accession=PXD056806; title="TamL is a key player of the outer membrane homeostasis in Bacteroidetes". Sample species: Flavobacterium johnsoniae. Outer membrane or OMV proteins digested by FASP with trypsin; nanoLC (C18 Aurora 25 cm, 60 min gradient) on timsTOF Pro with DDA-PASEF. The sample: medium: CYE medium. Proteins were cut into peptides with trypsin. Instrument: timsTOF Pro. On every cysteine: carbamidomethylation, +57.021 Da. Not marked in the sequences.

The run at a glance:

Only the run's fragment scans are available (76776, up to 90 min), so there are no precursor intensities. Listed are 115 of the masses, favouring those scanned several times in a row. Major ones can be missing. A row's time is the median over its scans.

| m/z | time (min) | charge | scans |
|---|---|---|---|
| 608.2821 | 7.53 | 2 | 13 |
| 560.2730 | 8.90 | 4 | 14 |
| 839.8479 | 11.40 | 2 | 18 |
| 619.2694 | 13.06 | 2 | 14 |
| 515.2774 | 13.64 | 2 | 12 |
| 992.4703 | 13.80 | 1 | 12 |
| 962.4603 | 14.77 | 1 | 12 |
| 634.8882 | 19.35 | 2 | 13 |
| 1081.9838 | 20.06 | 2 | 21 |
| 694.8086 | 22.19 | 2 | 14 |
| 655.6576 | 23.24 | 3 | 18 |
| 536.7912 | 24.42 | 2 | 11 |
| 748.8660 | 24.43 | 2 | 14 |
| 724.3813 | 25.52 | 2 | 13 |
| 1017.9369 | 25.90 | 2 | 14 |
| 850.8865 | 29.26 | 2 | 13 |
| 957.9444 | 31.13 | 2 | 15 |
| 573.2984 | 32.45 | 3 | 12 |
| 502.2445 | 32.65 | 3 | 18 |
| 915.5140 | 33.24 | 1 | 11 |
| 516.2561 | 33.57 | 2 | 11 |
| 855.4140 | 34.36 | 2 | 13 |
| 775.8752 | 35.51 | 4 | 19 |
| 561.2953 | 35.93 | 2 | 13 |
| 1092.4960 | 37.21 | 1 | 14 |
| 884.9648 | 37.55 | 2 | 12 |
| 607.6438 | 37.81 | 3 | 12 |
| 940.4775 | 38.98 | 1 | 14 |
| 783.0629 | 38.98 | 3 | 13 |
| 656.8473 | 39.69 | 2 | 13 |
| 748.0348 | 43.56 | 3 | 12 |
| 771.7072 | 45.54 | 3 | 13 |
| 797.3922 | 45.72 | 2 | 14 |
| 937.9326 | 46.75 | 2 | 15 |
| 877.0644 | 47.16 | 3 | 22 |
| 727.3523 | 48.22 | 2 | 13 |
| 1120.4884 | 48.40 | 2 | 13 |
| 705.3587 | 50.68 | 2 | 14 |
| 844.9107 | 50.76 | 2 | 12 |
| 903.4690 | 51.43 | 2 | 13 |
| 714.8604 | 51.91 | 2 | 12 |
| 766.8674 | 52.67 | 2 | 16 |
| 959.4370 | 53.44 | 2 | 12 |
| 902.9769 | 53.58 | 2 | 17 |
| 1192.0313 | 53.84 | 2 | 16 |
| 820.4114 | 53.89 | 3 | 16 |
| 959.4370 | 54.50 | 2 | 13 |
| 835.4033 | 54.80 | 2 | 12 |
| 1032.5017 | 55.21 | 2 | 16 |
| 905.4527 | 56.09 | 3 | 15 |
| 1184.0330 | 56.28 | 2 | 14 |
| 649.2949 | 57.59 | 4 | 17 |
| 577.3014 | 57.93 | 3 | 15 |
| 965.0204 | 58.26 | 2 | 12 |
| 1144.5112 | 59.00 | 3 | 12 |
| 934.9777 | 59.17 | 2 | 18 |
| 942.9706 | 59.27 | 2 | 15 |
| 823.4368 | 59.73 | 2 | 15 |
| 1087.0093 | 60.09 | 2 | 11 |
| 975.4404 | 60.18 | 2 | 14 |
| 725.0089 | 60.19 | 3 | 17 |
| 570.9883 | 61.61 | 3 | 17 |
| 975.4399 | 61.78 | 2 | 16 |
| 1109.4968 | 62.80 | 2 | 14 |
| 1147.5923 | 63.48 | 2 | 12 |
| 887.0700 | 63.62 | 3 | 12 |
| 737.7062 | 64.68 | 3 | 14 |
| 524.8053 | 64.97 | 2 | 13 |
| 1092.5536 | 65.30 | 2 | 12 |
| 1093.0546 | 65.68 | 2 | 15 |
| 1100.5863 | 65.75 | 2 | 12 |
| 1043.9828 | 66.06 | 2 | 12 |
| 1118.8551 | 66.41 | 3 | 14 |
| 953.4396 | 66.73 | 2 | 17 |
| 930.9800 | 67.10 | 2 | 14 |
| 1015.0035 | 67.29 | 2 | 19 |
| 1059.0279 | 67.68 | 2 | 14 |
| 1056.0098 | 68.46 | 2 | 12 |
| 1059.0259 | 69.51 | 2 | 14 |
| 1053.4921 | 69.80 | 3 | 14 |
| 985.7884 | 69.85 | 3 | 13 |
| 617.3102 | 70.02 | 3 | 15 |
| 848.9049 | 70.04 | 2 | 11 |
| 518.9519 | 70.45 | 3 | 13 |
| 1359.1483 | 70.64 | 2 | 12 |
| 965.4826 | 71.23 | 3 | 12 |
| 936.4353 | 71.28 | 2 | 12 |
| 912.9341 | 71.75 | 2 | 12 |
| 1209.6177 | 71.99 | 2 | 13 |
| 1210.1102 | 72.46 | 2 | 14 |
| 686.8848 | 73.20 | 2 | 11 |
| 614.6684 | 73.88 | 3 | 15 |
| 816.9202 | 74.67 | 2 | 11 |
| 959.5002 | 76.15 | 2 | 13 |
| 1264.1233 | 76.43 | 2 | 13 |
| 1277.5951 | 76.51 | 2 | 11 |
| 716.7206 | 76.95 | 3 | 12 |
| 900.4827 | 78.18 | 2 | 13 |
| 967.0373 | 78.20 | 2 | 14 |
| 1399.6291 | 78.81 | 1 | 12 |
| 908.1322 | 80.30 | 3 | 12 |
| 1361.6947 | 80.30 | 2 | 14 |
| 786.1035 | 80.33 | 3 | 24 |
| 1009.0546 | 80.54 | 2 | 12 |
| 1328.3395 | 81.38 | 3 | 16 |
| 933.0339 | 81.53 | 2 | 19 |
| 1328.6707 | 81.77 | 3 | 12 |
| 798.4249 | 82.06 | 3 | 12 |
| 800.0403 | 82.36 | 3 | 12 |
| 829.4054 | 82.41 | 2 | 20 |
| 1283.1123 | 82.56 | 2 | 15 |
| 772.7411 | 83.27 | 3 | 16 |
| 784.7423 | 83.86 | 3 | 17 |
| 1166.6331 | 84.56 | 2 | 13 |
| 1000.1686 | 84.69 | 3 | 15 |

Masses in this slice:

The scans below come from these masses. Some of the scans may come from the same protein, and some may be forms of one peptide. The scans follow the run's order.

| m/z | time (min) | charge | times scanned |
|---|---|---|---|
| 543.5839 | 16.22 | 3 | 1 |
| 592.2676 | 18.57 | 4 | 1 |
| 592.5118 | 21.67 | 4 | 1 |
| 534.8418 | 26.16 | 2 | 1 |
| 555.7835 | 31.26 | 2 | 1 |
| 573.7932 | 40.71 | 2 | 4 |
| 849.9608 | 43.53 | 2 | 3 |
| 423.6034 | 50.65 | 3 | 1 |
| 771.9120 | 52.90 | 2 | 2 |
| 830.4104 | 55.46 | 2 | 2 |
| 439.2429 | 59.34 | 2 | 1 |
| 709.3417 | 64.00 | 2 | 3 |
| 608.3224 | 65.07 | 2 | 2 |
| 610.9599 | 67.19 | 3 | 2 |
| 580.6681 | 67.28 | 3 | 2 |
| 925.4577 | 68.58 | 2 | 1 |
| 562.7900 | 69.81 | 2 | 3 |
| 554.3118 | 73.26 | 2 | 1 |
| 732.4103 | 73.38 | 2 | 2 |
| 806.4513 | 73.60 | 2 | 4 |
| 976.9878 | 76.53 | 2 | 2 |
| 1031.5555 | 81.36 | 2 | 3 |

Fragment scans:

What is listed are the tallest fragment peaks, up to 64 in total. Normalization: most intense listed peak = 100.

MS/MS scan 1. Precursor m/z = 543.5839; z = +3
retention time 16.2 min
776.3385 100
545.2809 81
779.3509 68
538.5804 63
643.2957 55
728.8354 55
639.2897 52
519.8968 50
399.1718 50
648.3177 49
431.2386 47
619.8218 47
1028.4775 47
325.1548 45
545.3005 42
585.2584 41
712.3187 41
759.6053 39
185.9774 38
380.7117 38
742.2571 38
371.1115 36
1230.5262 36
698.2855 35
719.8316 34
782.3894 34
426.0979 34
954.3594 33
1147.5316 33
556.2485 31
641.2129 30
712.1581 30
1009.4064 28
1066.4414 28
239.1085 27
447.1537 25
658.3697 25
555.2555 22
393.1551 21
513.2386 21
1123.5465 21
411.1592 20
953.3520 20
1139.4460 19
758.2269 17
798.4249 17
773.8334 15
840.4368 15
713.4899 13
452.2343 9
Putative peptide: ATGDHTDDGTINFHK (confidence 0.99)
From: PhnA protein-like protein (Fjoh_4456, A5FBG1)
Identified fragments:
| m/z | ion |
|---|---|
| 431.2386 | y3 |
| 545.2809 | y4 |
| 658.3697 | y5 |
| 698.2855 | b7 |
| 719.8316 | y13-18^2 |
| 728.8354 | y13^2 |
| 779.3509 | y14^2 |
| 798.4249 | y7-18 |
| 953.3520 | b10-18 |
| 1028.4775 | y9-18 |
| 1066.4414 | b11-18 |
| 1147.5316 | y10 |

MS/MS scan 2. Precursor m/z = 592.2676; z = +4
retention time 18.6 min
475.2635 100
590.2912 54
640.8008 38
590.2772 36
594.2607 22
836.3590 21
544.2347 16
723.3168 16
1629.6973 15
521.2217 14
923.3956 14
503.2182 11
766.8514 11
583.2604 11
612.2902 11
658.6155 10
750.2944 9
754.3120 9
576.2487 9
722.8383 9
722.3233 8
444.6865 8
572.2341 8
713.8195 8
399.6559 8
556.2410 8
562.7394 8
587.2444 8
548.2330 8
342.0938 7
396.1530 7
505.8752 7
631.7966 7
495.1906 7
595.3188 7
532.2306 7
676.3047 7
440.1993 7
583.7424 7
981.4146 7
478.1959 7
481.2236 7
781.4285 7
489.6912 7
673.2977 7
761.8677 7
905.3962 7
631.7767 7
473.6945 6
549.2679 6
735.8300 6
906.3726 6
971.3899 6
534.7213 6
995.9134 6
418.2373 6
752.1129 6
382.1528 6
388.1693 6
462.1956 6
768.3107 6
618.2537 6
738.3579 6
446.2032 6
Putative peptide: LDQHGNGNSYGKDQDFDGGSVR (confidence 0.90)
From: TonB-dependent receptor (Fjoh_2466, A5FH32)
Identified fragments:
| m/z | ion |
|---|---|
| 418.2373 | y4 |
| 462.1956 | b9^2 |
| 475.2635 | y5 |
| 534.7213 | b10-18^2 |
| 548.2330 | y10^2 |
| 572.2341 | b11^2 |
| 590.2912 | y6 |
| 612.2902 | y11^2 |
| 631.7966 | y12-18^2 |
| 640.8008 | y12^2 |
| 713.8195 | y13-17^2 |
| 722.3233 | b7 |
| 836.3590 | b8 |
| 905.3962 | b9-18 |
| 906.3726 | b9-17 |
| 923.3956 | b9 |
| 1629.6973 | b15 |

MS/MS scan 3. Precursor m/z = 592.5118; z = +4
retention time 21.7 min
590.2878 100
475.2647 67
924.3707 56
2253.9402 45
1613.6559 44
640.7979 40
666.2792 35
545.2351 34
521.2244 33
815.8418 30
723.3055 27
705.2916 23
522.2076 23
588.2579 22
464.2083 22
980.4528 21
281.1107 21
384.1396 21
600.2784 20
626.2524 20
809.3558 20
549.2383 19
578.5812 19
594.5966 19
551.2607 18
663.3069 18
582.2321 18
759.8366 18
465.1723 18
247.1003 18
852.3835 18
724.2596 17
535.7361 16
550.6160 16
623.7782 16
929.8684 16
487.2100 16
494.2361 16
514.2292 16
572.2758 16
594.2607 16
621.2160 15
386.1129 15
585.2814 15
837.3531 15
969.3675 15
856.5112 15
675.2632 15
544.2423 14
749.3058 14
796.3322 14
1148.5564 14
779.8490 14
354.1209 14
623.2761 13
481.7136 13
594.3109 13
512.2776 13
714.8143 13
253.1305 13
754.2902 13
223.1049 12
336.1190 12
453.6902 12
Compared with scan 2, this peptide measures about 0.98 Da heavier. The peaks in common include that scan's y5, y6 and y12^2. Shifted by that mass: scan 2's b7 to 723.3055, b8 to 837.3531, b9 to 924.3707.
Putative peptide: LDQHGN(+0.98)GNSYGKDQDFDGGSVR (confidence 0.95)
From: TonB-dependent receptor (Fjoh_2466, A5FH32)
Identified fragments:
| m/z | ion |
|---|---|
| 453.6902 | b9-18^2 |
| 475.2647 | y5 |
| 481.7136 | y9-18^2 |
| 494.2361 | b4 |
| 551.2607 | b5 |
| 572.2758 | y6-18 |
| 588.2579 | p-17^4 |
| 590.2878 | y6 |
| 640.7979 | y12^2 |
| 666.2792 | b6 |
| 705.2916 | b7-18 |
| 723.3055 | b7 |
| 809.3558 | a8 |
| 815.8418 | b15^2 |
| 837.3531 | b8 |
| 852.3835 | y8 |
| 924.3707 | b9 |
| 980.4528 | y9 |
| 1613.6559 | b15-17 |
| 2253.9402 | y21 |

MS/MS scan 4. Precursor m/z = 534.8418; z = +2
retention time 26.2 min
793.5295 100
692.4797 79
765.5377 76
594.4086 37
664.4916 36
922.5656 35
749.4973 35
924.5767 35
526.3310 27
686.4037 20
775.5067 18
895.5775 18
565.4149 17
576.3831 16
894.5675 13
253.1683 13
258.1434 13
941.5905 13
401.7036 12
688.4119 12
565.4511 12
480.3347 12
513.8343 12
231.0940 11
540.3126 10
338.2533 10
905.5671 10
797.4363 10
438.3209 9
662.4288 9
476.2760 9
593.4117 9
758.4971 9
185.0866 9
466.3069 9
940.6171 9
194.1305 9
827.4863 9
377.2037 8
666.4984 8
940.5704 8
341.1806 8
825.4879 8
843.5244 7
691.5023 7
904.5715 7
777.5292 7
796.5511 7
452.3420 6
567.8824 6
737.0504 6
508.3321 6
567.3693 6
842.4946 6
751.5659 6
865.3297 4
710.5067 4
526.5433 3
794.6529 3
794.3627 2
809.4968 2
Putative peptide: IIRPIVTEK (confidence 0.99)
From: Large ribosomal subunit protein uL23 (rplW, A0A1J7BX85)
Identified fragments:
| m/z | ion |
|---|---|
| 258.1434 | y2-18 |
| 377.2037 | y3 |
| 476.2760 | y4 |
| 480.3347 | b4 |
| 526.3310 | p-17^2 |
| 565.4149 | a5 |
| 576.3831 | b5-17 |
| 593.4117 | b5 |
| 686.4037 | y6 |
| 692.4797 | b6 |
| 765.5377 | a7 |
| 775.5067 | b7-18 |
| 793.5295 | b7 |
| 825.4879 | y7-17 |
| 842.4946 | y7 |
| 904.5715 | b8-18 |
| 922.5656 | b8 |

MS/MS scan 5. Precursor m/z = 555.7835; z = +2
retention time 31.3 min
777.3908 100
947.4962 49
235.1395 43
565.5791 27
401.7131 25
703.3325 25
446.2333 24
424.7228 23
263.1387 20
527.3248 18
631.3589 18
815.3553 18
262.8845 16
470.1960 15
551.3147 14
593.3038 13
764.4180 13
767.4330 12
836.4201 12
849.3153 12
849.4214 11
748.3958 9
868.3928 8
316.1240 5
Putative peptide: YVAPSFNANK (confidence 0.99)
From: TonB-dependent receptor (Fjoh_2466, A5FH32)
Identified fragments:
| m/z | ion |
|---|---|
| 263.1387 | b2 |
| 446.2333 | y4 |
| 593.3038 | y5 |
| 777.3908 | y7 |
| 947.4962 | y9 |

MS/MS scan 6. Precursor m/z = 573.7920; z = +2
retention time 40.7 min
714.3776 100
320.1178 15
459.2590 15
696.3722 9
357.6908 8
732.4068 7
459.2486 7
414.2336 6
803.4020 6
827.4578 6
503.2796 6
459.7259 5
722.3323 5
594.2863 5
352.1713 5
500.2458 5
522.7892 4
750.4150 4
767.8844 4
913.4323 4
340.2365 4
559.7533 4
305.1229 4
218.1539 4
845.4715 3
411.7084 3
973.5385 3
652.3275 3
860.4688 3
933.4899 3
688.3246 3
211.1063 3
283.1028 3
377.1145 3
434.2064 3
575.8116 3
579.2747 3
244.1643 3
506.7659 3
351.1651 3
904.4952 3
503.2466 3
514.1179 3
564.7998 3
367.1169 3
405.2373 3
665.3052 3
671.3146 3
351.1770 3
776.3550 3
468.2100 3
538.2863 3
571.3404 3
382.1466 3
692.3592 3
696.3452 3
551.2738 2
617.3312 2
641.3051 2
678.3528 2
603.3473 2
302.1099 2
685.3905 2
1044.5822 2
Putative peptide: GDFLPGTPNTK (confidence 0.90)
From: TonB-dependent receptor (Fjoh_2466, A5FH32)
Identified fragments:
| m/z | ion |
|---|---|
| 302.1099 | b3-18 |
| 320.1178 | b3 |
| 357.6908 | y7^2 |
| 405.2373 | y8-18^2 |
| 414.2336 | y8^2 |
| 459.2590 | y4 |
| 617.3312 | y6 |
| 688.3246 | b7 |
| 696.3722 | y7-18 |
| 714.3776 | y7 |
| 827.4578 | y8 |

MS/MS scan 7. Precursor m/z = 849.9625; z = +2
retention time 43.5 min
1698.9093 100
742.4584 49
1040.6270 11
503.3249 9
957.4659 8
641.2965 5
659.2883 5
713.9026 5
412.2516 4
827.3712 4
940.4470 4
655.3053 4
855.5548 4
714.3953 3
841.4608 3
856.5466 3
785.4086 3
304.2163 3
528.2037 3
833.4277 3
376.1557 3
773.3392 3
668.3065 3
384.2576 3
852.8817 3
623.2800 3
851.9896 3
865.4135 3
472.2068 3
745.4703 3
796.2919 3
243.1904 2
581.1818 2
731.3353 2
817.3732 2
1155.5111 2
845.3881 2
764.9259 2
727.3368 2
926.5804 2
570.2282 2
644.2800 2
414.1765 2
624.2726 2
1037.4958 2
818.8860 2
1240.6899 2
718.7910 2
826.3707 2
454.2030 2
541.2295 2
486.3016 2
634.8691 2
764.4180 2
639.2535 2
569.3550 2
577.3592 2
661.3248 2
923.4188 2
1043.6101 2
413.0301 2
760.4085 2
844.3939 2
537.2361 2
Putative peptide: GNTGTDLNAIPAASIKR (confidence 0.99)
From: TonB-dependent receptor (Fjoh_2466, A5FH32)
Identified fragments:
| m/z | ion |
|---|---|
| 486.3016 | y4-17 |
| 503.3249 | y4 |
| 528.2037 | b6-18 |
| 577.3592 | y11^2 |
| 634.8691 | y12^2 |
| 641.2965 | b7-18 |
| 659.2883 | b7 |
| 713.9026 | y14^2 |
| 742.4584 | y7 |
| 764.4180 | y15^2 |
| 764.9259 | y15^2 iso1 |
| 773.3392 | b8 |
| 826.3707 | b9-18 |
| 841.4608 | p-17^2 |
| 844.3939 | b9 |
| 855.5548 | y8 |
| 926.5804 | y9 |
| 940.4470 | b10-17 |
| 957.4659 | b10 |
| 1037.4958 | b11-17 |
| 1040.6270 | y10 |
| 1698.9093 | p |

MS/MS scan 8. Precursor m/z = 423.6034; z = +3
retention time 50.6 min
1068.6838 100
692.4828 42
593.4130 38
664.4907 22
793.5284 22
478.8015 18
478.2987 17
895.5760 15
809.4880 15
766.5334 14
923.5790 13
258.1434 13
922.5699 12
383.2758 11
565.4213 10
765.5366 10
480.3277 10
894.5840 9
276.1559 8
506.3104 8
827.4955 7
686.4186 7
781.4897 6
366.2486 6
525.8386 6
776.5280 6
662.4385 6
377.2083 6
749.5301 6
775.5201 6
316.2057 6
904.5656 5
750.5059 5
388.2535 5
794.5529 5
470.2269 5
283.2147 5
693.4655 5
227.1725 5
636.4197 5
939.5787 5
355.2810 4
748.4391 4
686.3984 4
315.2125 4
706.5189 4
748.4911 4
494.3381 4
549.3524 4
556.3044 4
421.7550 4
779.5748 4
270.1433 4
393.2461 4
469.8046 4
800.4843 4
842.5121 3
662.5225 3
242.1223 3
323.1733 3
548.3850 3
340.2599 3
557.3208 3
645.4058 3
Relative to scan 4, this peptide measures about 200.12 Da heavier. The peaks in common include that scan's y3, y6 and y7. Shifted by that mass: scan 4's b5 to 793.5284 (b7 here).
Putative peptide: SIIIRPIVTEK (confidence 0.99)
From: Large ribosomal subunit protein uL23 (rplW, A0A1J7BX85)
Identified fragments:
| m/z | ion |
|---|---|
| 258.1434 | y2-18 |
| 276.1559 | y2 |
| 340.2599 | internal III |
| 377.2083 | y3 |
| 383.2758 | internal IIR |
| 421.7550 | y7^2 |
| 478.2987 | y8^2 |
| 478.8015 | y8^2 iso1 |
| 480.3277 | internal IIRP |
| 525.8386 | y9-18^2 |
| 662.4385 | b6-18 |
| 686.3984 | y6 |
| 765.5366 | a7 |
| 775.5201 | b7-18 |
| 793.5284 | b7 |
| 842.5121 | y7 |
| 1068.6838 | y9 |

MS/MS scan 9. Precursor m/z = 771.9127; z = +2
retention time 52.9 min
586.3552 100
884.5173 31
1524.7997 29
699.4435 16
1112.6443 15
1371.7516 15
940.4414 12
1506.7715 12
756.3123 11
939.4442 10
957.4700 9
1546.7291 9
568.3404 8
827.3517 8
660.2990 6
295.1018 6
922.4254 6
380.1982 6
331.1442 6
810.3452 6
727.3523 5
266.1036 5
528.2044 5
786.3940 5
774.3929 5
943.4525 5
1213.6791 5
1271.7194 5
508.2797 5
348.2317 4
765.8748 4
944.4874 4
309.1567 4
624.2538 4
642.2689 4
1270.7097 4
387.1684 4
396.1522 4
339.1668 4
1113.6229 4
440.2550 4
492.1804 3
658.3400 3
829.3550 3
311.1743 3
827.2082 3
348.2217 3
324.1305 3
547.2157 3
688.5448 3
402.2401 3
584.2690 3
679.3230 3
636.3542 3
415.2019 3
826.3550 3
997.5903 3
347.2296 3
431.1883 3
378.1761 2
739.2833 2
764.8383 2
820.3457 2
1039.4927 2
Relative to scan 7, this peptide measures about 156.10 Da lighter. Recurring here: scan 7's b10. Moved by the same mass: that scan's y4 to 347.2296 (y3 here), y7 to 586.3552 (y6 here), y8 to 699.4435 (y7 here), y10 to 884.5173 (y9 here).
Putative peptide: GNTGTDLNAIPAASIK (confidence 0.99)
From: TonB-dependent receptor (Fjoh_2466, A5FH32)
Identified fragments:
| m/z | ion |
|---|---|
| 347.2296 | y3 |
| 431.1883 | b5 |
| 528.2044 | b6-18 |
| 568.3404 | y6-18 |
| 586.3552 | y6 |
| 642.2689 | b7-17 |
| 699.4435 | y7 |
| 756.3123 | b8-17 |
| 826.3550 | b9-18 |
| 827.3517 | b9-17 |
| 884.5173 | y9 |
| 939.4442 | b10-18 |
| 940.4414 | b10-17 |
| 957.4700 | b10 |
| 997.5903 | y10 |
| 1112.6443 | y11 |
| 1213.6791 | y12 |
| 1270.7097 | y13 |
| 1271.7194 | y13 iso1 |
| 1371.7516 | y14 |

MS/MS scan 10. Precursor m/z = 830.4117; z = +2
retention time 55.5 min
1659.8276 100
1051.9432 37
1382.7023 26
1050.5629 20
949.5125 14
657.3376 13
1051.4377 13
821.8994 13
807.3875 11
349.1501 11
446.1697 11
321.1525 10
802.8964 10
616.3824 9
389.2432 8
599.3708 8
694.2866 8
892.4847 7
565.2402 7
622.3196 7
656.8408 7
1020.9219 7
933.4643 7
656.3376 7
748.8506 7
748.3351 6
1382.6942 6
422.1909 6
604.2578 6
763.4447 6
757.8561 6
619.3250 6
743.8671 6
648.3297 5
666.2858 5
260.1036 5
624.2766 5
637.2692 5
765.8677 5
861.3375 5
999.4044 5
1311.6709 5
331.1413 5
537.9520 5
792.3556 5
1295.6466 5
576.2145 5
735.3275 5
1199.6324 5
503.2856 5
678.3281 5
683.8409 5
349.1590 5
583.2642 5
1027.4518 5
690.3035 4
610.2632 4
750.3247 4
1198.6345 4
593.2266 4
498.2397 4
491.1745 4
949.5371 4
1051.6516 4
Putative peptide: GGYANFTGEFLNKNK (confidence 0.99)
From: TonB-dependent receptor (Fjoh_2466, A5FH32)
Identified fragments:
| m/z | ion |
|---|---|
| 260.1036 | b3-18 |
| 321.1525 | a4 |
| 331.1413 | b4-18 |
| 349.1501 | b4 |
| 389.2432 | y3 |
| 446.1697 | b5-17 |
| 503.2856 | y4 |
| 593.2266 | b6-17 |
| 610.2632 | b6 |
| 616.3824 | y5 |
| 656.3376 | y11^2 |
| 656.8408 | y11^2 iso1 |
| 694.2866 | b7-17 |
| 748.8506 | b14-17^2 |
| 750.3247 | b8-18 |
| 763.4447 | y6 |
| 821.8994 | p-17^2 |
| 892.4847 | y7 |
| 949.5125 | y8 |
| 1050.5629 | y9 |
| 1311.6709 | y11 |
| 1382.7023 | y12 |

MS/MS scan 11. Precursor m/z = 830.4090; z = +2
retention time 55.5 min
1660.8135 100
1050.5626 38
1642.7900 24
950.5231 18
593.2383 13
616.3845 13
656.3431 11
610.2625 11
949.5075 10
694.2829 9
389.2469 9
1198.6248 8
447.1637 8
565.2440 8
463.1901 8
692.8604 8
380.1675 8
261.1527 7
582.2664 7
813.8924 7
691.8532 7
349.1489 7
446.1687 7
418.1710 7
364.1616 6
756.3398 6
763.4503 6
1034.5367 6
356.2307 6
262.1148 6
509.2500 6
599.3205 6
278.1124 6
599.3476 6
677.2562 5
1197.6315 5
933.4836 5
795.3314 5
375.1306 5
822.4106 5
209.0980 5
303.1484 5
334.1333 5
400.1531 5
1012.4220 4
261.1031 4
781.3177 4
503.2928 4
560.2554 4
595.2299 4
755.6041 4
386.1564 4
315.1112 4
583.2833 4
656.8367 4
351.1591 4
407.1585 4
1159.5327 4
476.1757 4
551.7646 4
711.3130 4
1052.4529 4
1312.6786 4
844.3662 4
Same precursor as scan 10 and at about the same time. The peaks in common include scan 10's b6, y3, y4, y5, y6, y8, y9 and y11^2.
Putative peptide: GGYANFTGEFLNKNK (confidence 0.99)
From: TonB-dependent receptor (Fjoh_2466, A5FH32)
Identified fragments:
| m/z | ion |
|---|---|
| 261.1527 | y2 |
| 278.1124 | b3 |
| 349.1489 | b4 |
| 356.2307 | internal LNK |
| 389.2469 | y3 |
| 446.1687 | b5-17 |
| 463.1901 | b5 |
| 503.2928 | y4 |
| 582.2664 | a6 |
| 593.2383 | b6-17 |
| 599.3205 | y10^2 |
| 599.3476 | y5-17 |
| 610.2625 | b6 |
| 616.3845 | y5 |
| 656.3431 | y11^2 |
| 691.8532 | y12^2 |
| 694.2829 | b7-17 |
| 711.3130 | b7 |
| 763.4503 | y6 |
| 949.5075 | y8 |
| 1050.5626 | y9 |
| 1197.6315 | y10 |

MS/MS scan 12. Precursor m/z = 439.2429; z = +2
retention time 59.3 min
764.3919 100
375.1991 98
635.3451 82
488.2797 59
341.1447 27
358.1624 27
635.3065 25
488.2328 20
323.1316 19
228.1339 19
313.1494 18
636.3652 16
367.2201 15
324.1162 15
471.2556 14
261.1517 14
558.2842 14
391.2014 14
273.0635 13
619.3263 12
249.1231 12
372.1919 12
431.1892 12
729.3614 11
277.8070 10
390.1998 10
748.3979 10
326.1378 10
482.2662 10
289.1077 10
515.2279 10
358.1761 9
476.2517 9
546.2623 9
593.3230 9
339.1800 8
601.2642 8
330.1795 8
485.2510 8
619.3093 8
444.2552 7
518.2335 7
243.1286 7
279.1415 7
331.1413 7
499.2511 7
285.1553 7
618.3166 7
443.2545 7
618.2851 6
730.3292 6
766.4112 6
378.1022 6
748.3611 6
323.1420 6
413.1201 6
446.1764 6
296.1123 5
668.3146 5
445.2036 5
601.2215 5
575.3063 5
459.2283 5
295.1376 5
Putative peptide: none found

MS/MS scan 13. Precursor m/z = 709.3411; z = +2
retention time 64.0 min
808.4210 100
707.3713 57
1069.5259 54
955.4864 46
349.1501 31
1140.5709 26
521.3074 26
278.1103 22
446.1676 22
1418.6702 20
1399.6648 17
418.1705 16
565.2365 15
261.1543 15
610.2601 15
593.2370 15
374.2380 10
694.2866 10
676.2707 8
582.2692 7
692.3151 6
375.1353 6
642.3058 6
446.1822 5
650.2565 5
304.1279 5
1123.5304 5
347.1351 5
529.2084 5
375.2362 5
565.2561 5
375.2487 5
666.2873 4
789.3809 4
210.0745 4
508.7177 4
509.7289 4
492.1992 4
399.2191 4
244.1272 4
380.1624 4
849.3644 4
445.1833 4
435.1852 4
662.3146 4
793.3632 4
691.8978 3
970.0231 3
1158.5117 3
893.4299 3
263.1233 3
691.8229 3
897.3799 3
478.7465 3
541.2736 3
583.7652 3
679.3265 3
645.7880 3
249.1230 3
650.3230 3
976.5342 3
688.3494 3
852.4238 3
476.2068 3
Relative to scan 11, the neutral mass is about 242.14 Da lighter. Recurring here: that scan's b3, b4, b6 and y2. Moved by the same mass: scan 11's y6 to 521.3074 (y4 here), y8 to 707.3713 (y6 here), y9 to 808.4210 (y7 here), y10 to 955.4864 (y8 here).
Putative peptide: GGYANFTGEFLNK (confidence 0.99)
From: TonB-dependent receptor (Fjoh_2466, A5FH32)
Identified fragments:
| m/z | ion |
|---|---|
| 244.1272 | y2-17 |
| 249.1230 | internal FT |
| 261.1543 | y2 |
| 278.1103 | b3 |
| 349.1501 | b4 |
| 374.2380 | y3 |
| 435.1852 | internal FTGE |
| 445.1833 | b5-18 |
| 446.1676 | b5-17 |
| 521.3074 | y4 |
| 582.2692 | a6 |
| 593.2370 | b6-17 |
| 610.2601 | b6 |
| 694.2866 | b7-17 |
| 707.3713 | y6 |
| 808.4210 | y7 |
| 897.3799 | b9 |
| 955.4864 | y8 |
| 1069.5259 | y9 |
| 1123.5304 | y10-17 |
| 1140.5709 | y10 |

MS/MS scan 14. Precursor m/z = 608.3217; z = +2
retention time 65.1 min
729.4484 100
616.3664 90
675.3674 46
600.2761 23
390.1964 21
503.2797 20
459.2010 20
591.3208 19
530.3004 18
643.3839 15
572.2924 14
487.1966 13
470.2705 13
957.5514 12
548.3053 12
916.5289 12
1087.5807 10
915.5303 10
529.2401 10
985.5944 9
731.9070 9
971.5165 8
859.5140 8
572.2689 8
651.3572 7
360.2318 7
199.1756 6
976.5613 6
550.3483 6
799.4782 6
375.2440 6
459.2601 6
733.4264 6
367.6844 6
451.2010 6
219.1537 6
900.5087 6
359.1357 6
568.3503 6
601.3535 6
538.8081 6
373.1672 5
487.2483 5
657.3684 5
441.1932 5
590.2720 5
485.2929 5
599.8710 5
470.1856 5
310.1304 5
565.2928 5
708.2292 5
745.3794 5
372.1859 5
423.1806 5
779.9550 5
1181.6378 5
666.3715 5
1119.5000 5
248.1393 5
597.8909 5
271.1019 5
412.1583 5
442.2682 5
Putative peptide: GADGWILINEK (confidence 0.99)
From: PhnA protein-like protein (Fjoh_4456, A5FBG1)
Identified fragments:
| m/z | ion |
|---|---|
| 359.1357 | internal DGW |
| 372.1859 | y3-18 |
| 373.1672 | y3-17 |
| 390.1964 | y3 |
| 459.2010 | a5 |
| 487.1966 | b5 |
| 503.2797 | y4 |
| 600.2761 | b6 |
| 616.3664 | y5 |
| 729.4484 | y6 |
| 915.5303 | y7 |
| 916.5289 | y7 iso1 |
| 1087.5807 | y9 |
Likely also present: VFLIPASHGTGVIAGGAVR, 3+, precursor 608.01. Ions: y6 530.3004, y7 643.3839, y9 799.4782, y11 957.5514, y13 1181.6378

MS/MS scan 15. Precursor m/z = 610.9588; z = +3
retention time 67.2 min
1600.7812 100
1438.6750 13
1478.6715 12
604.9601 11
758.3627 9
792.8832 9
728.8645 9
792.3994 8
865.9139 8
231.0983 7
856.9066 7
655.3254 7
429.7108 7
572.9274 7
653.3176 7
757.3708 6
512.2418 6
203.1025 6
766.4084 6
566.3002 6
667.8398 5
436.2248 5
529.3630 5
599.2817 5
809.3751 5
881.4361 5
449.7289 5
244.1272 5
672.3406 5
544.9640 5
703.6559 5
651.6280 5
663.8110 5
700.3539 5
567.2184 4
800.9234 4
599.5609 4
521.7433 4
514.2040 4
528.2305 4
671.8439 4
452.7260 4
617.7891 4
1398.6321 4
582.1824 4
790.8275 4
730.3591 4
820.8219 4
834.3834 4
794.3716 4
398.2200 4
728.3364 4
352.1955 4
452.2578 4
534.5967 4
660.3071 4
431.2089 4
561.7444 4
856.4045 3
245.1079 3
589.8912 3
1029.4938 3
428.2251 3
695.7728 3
Putative peptide: TESGGGWKFDLSNTFGK (confidence 0.99)
From: TonB-dependent receptor (Fjoh_2466, A5FH32)
Identified fragments:
| m/z | ion |
|---|---|
| 203.1025 | a2 |
| 231.0983 | b2 |
| 452.2578 | y4 |
| 566.3002 | y5 |
| 604.9601 | p-18^3 |
| 653.3176 | y6 |
| 671.8439 | y11^2 |
| 672.3406 | y11^2 iso1 |
| 700.3539 | y12^2 |
| 728.8645 | y13^2 |
| 757.3708 | y14^2 |
| 766.4084 | y7 |
| 834.3834 | b16-17^2 |
| 856.4045 | y16-18^2 |
| 856.9066 | y16-17^2 |
| 881.4361 | y8 |
| 1600.7812 | y15 |

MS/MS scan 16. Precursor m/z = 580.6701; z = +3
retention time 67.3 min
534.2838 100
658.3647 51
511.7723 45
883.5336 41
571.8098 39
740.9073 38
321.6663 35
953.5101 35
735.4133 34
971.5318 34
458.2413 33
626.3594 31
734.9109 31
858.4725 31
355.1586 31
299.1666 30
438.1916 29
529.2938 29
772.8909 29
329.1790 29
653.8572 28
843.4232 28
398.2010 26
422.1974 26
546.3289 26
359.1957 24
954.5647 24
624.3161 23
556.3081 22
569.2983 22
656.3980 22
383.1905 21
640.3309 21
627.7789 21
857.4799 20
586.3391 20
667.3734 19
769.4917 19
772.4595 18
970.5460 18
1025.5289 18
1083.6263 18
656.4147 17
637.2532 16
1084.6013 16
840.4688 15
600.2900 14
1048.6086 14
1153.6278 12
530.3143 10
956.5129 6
Putative peptide: KEASIQISNIALIDPK (confidence 0.99)
From: Large ribosomal subunit protein uL24 (rplX, A5FMY9)
Identified fragments:
| m/z | ion |
|---|---|
| 329.1790 | b3 |
| 359.1957 | y3 |
| 398.2010 | b4-18 |
| 529.2938 | b5 |
| 534.2838 | b10-17^2 |
| 626.3594 | b12-17^2 |
| 640.3309 | b6-17 |
| 656.3980 | y6 |
| 769.4917 | y7 |
| 857.4799 | b8 |
| 883.5336 | y8 |
| 953.5101 | b9-18 |
| 970.5460 | y9 |
| 971.5318 | b9 |
| 1083.6263 | y10 |
| 1084.6013 | b10 |

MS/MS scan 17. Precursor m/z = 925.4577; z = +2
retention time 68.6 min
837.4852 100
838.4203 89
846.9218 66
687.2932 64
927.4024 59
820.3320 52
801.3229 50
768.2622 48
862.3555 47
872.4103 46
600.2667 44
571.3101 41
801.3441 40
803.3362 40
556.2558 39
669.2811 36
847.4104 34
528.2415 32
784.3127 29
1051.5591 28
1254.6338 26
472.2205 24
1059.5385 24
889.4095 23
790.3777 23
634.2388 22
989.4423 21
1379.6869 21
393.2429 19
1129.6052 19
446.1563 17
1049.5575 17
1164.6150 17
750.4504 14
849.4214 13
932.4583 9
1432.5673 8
Putative peptide: ASSPQESNPDSPFIFVK (confidence 0.90)
From: Two component transcriptional regulator, LytTR family (Fjoh_2030, A5FIA9)
Identified fragments:
| m/z | ion |
|---|---|
| 393.2429 | y3 |
| 600.2667 | b6 |
| 669.2811 | b7-18 |
| 687.2932 | b7 |
| 750.4504 | y6 |
| 784.3127 | b8-17 |
| 801.3441 | b8 |
| 837.4852 | y7 |
| 1049.5575 | y9 |
| 1379.6869 | y12 |

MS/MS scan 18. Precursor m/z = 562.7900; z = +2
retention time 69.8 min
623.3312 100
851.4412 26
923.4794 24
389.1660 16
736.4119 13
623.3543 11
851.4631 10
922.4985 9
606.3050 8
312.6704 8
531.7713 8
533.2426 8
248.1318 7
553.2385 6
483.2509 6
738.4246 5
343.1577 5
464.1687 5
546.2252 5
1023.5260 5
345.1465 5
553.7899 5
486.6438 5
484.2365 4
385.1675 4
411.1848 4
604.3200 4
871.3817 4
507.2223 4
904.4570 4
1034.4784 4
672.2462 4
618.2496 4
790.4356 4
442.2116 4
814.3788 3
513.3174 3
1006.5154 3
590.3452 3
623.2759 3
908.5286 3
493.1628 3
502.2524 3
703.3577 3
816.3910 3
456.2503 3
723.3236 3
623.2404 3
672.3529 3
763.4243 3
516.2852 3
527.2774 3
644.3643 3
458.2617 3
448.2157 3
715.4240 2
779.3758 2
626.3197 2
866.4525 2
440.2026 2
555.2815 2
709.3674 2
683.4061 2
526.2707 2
Putative peptide: TTADLPFFGR (confidence 0.99)
From: DUF4251 domain-containing protein (SAMN05444388_102315, A0A1M5IZ26)
Identified fragments:
| m/z | ion |
|---|---|
| 389.1660 | b4 |
| 484.2365 | b5-18 |
| 502.2524 | b5 |
| 526.2707 | y4 |
| 553.7899 | p-18^2 |
| 606.3050 | y5-17 |
| 623.3312 | y5 |
| 736.4119 | y6 |
| 851.4412 | y7 |
| 904.4570 | y8-18 |
| 1023.5260 | y9 |

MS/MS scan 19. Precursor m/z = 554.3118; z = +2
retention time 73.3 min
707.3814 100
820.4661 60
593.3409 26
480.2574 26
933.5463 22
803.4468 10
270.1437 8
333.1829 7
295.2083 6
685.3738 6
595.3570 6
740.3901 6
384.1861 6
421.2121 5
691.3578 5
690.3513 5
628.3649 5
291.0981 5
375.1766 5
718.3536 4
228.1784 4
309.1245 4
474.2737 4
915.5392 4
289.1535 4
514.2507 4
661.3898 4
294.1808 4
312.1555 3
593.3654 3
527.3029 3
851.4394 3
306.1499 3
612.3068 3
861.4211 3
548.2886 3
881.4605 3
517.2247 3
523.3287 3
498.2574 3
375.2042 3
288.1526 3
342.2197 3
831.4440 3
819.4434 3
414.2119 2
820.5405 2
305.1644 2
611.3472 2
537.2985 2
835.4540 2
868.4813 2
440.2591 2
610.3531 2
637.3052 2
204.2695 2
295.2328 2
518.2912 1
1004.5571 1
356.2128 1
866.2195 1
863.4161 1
Putative peptide: SSLINLFGTR (confidence 0.99)
From: TonB-dependent receptor (Fjoh_2466, A5FH32)
Identified fragments:
| m/z | ion |
|---|---|
| 270.1437 | b3-18 |
| 288.1526 | b3 |
| 333.1829 | y3 |
| 375.2042 | internal NLF |
| 480.2574 | y4 |
| 498.2574 | b5-17 |
| 593.3409 | y5 |
| 610.3531 | b6-18 |
| 611.3472 | b6-17 |
| 628.3649 | b6 |
| 690.3513 | y6-17 |
| 707.3814 | y6 |
| 803.4468 | y7-17 |
| 820.4661 | y7 |
| 915.5392 | y8-18 |
| 933.5463 | y8 |

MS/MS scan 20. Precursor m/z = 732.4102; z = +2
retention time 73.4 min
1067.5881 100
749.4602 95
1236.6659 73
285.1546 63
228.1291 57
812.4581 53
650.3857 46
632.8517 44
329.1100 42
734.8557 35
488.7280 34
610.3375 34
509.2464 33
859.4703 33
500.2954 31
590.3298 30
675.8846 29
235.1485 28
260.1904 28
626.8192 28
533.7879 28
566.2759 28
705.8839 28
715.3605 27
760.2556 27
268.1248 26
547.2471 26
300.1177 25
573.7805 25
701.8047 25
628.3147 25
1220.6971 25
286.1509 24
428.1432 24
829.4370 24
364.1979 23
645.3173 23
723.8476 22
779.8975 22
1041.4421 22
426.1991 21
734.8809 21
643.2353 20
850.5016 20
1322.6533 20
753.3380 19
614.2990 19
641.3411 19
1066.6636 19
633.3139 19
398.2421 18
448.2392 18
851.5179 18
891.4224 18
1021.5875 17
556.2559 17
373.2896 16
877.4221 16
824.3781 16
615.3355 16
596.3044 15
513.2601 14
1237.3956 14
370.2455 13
Putative peptide: no confident match
Part of the spectrum fits: NLGLNTTVNYILK, 2+, precursor 731.92. Ions: b3 285.1546, b4 398.2421, y5 650.3857, y6 749.4602, y7 850.5016

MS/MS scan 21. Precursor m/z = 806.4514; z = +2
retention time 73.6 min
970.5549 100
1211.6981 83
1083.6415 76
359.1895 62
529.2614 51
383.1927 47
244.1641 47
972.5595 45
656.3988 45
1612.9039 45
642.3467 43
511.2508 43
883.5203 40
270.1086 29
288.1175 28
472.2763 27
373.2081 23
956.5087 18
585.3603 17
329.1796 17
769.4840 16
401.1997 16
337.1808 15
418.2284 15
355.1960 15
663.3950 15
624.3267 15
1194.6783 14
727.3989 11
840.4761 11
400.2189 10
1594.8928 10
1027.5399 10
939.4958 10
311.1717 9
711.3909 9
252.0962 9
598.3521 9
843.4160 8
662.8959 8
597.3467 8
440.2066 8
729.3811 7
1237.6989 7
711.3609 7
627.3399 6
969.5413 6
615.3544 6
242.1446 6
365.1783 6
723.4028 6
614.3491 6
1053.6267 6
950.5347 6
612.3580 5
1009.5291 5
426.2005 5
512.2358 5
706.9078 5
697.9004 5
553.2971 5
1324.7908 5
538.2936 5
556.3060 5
Against scan 16, the neutral mass is about 128.10 Da lighter. Shared peaks include scan 16's y3, y6, y7, y8, y9 and y10. Shifted by that mass: scan 16's b5 to 401.1997 (b4 here), b8 to 729.3811 (b7 here), b9 to 843.4160 (b8 here), b10 to 956.5087 (b9 here).
Putative peptide: EASIQISNIALIDPK (confidence 0.99)
From: Large ribosomal subunit protein uL24 (rplX, A5FMY9)
Identified fragments:
| m/z | ion |
|---|---|
| 244.1641 | y2 |
| 270.1086 | b3-18 |
| 288.1175 | b3 |
| 311.1717 | internal SIQ-18 |
| 329.1796 | internal SIQ |
| 359.1895 | y3 |
| 373.2081 | a4 |
| 383.1927 | b4-18 |
| 400.2189 | internal ASIQ |
| 401.1997 | b4 |
| 472.2763 | y4 |
| 511.2508 | b5-18 |
| 512.2358 | b5-17 |
| 529.2614 | b5 |
| 585.3603 | y5 |
| 597.3467 | y11-18^2 |
| 614.3491 | a6 |
| 624.3267 | b6-18 |
| 642.3467 | b6 |
| 656.3988 | y6 |
| 662.8959 | y12^2 |
| 697.9004 | y13-17^2 |
| 711.3609 | b7-18 |
| 729.3811 | b7 |
| 769.4840 | y7 |
| 843.4160 | b8 |
| 883.5203 | y8 |
| 956.5087 | b9 |
| 970.5549 | y9 |
| 1009.5291 | b10-18 |
| 1027.5399 | b10 |
| 1083.6415 | y10 |
| 1194.6783 | y11-17 |
| 1211.6981 | y11 |
| 1324.7908 | y12 |

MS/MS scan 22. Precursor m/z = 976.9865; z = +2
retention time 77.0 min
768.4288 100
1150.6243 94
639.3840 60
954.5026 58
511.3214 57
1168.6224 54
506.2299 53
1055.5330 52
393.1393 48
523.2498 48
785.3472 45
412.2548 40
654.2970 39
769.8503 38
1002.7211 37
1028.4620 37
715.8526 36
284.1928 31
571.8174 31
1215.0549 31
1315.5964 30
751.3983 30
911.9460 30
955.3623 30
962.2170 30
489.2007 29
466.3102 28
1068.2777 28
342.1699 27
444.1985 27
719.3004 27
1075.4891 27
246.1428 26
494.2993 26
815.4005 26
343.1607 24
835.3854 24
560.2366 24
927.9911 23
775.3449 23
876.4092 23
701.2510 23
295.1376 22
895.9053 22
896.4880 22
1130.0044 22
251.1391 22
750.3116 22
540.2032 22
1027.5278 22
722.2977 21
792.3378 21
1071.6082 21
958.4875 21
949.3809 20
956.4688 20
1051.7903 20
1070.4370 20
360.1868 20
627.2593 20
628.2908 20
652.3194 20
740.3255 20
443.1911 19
Putative peptide: AIVQVQEGETIDFYNNI (confidence 0.99)
From: Large ribosomal subunit protein uL23 (rplW, A0A1J7BX85)
Identified fragments:
| m/z | ion |
|---|---|
| 246.1428 | y2 |
| 284.1928 | b3 |
| 343.1607 | y3-17 |
| 360.1868 | y3 |
| 412.2548 | b4 |
| 494.2993 | b5-17 |
| 506.2299 | y4-17 |
| 511.3214 | b5 |
| 523.2498 | y4 |
| 639.3840 | b6 |
| 751.3983 | b7-17 |
| 768.4288 | b7 |
| 785.3472 | y6 |
| 954.5026 | b9 |
| 1055.5330 | b10 |
| 1150.6243 | b11-18 |
| 1168.6224 | b11 |

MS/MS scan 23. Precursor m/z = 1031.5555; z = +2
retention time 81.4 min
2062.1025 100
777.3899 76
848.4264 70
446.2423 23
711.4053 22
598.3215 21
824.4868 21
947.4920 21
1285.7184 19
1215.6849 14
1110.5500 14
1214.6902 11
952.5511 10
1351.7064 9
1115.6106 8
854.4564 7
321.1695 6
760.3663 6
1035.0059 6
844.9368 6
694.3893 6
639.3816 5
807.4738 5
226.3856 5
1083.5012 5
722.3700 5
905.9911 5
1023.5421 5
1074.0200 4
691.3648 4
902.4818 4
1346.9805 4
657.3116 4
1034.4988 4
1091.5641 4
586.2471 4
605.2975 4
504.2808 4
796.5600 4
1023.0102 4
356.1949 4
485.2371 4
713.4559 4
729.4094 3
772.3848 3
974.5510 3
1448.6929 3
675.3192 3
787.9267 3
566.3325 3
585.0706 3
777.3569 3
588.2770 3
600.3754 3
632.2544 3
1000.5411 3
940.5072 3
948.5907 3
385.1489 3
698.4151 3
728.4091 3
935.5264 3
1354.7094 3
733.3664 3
Against scan 5, this peptide measures about 951.54 Da heavier. Shared peaks include that scan's y4, y7 and y9. Shifted by that mass: that scan's b2 to 1214.6902 (b10 here).
Putative peptide: IEINQLLQYVAPSFNANK (confidence 0.90)
From: TonB-dependent receptor (Fjoh_2466, A5FH32)
Identified fragments:
| m/z | ion |
|---|---|
| 356.1949 | internal INQ |
| 446.2423 | y4 |
| 485.2371 | internal EINQ |
| 504.2808 | internal LQYV |
| 598.3215 | b5 |
| 711.4053 | b6 |
| 760.3663 | y7-17 |
| 777.3899 | y7 |
| 787.9267 | y14-18^2 |
| 807.4738 | b7-17 |
| 824.4868 | b7 |
| 844.9368 | y15-18^2 |
| 848.4264 | y8 |
| 935.5264 | b8-17 |
| 947.4920 | y9 |
| 952.5511 | b8 |
| 1110.5500 | y10 |
| 1115.6106 | b9 |
| 1214.6902 | b10 |
| 1215.6849 | b10 iso1 |
| 1285.7184 | b11 |
| 1351.7064 | y12 |
| 2062.1025 | p |

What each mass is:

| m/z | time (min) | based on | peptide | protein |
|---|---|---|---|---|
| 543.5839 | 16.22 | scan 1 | ATGDHTDDGTINFHK | PhnA protein-like protein (A5FBG1) |
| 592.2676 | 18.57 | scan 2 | LDQHGNGNSYGKDQDFDGGSVR | TonB-dependent receptor (A5FH32) |
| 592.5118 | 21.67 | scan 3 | LDQHGN(+0.98)GNSYGKDQDFDGGSVR | TonB-dependent receptor (A5FH32) |
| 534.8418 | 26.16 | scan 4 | IIRPIVTEK | rplW |
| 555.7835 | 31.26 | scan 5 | YVAPSFNANK | TonB-dependent receptor (A5FH32) |
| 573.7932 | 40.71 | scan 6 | GDFLPGTPNTK | TonB-dependent receptor (A5FH32) |
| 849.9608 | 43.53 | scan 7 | GNTGTDLNAIPAASIKR | TonB-dependent receptor (A5FH32) |
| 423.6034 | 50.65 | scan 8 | SIIIRPIVTEK | rplW |
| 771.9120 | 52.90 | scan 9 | GNTGTDLNAIPAASIK | TonB-dependent receptor (A5FH32) |
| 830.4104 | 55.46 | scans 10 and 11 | GGYANFTGEFLNKNK | TonB-dependent receptor (A5FH32) |
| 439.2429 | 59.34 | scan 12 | unassigned | - |
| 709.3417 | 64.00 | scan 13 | GGYANFTGEFLNK | TonB-dependent receptor (A5FH32) |
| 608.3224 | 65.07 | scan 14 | GADGWILINEK | PhnA protein-like protein (A5FBG1) |
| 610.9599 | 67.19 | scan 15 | TESGGGWKFDLSNTFGK | TonB-dependent receptor (A5FH32) |
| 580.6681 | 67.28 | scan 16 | KEASIQISNIALIDPK | rplX |
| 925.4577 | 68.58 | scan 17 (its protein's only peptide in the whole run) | ASSPQESNPDSPFIFVK | Two component transcriptional regulator, LytTR family (A5FIA9) (rests on one peptide) |
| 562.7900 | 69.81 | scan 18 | TTADLPFFGR | DUF4251 domain-containing protein (A0A1M5IZ26) |
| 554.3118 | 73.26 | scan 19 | SSLINLFGTR | TonB-dependent receptor (A5FH32) |
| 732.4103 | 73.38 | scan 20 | unassigned | - |
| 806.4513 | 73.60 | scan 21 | EASIQISNIALIDPK | rplX |
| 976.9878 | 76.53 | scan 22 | AIVQVQEGETIDFYNNI | rplW |
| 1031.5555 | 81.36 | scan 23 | IEINQLLQYVAPSFNANK | TonB-dependent receptor (A5FH32) |

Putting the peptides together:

- Scans 1 and 14: 2 peptides of PhnA protein-like protein (Fjoh_4456, A5FBG1). These scans cover residues 36-46 and 113-127 of its 192 residues.
- Scans 2, 3, 5, 6, 7, 9, 10, 11, 13, 15, 19 and 23: 10 peptides of TonB-dependent receptor (Fjoh_2466, A5FH32). These scans cover residues 133-150, 185-194, 197-213, 260-270, 274-295, 308-322 and 410-426 of its 887 residues.
- Scans 4, 8 and 22: 3 peptides of Large ribosomal subunit protein uL23 (rplW, A0A1J7BX85). These scans cover residues 2-12 and 80-96 of its 96 residues.
- Scans 16 and 21: 2 peptides of Large ribosomal subunit protein uL24 (rplX, A5FMY9). These scans cover residues 62-77 of its 104 residues.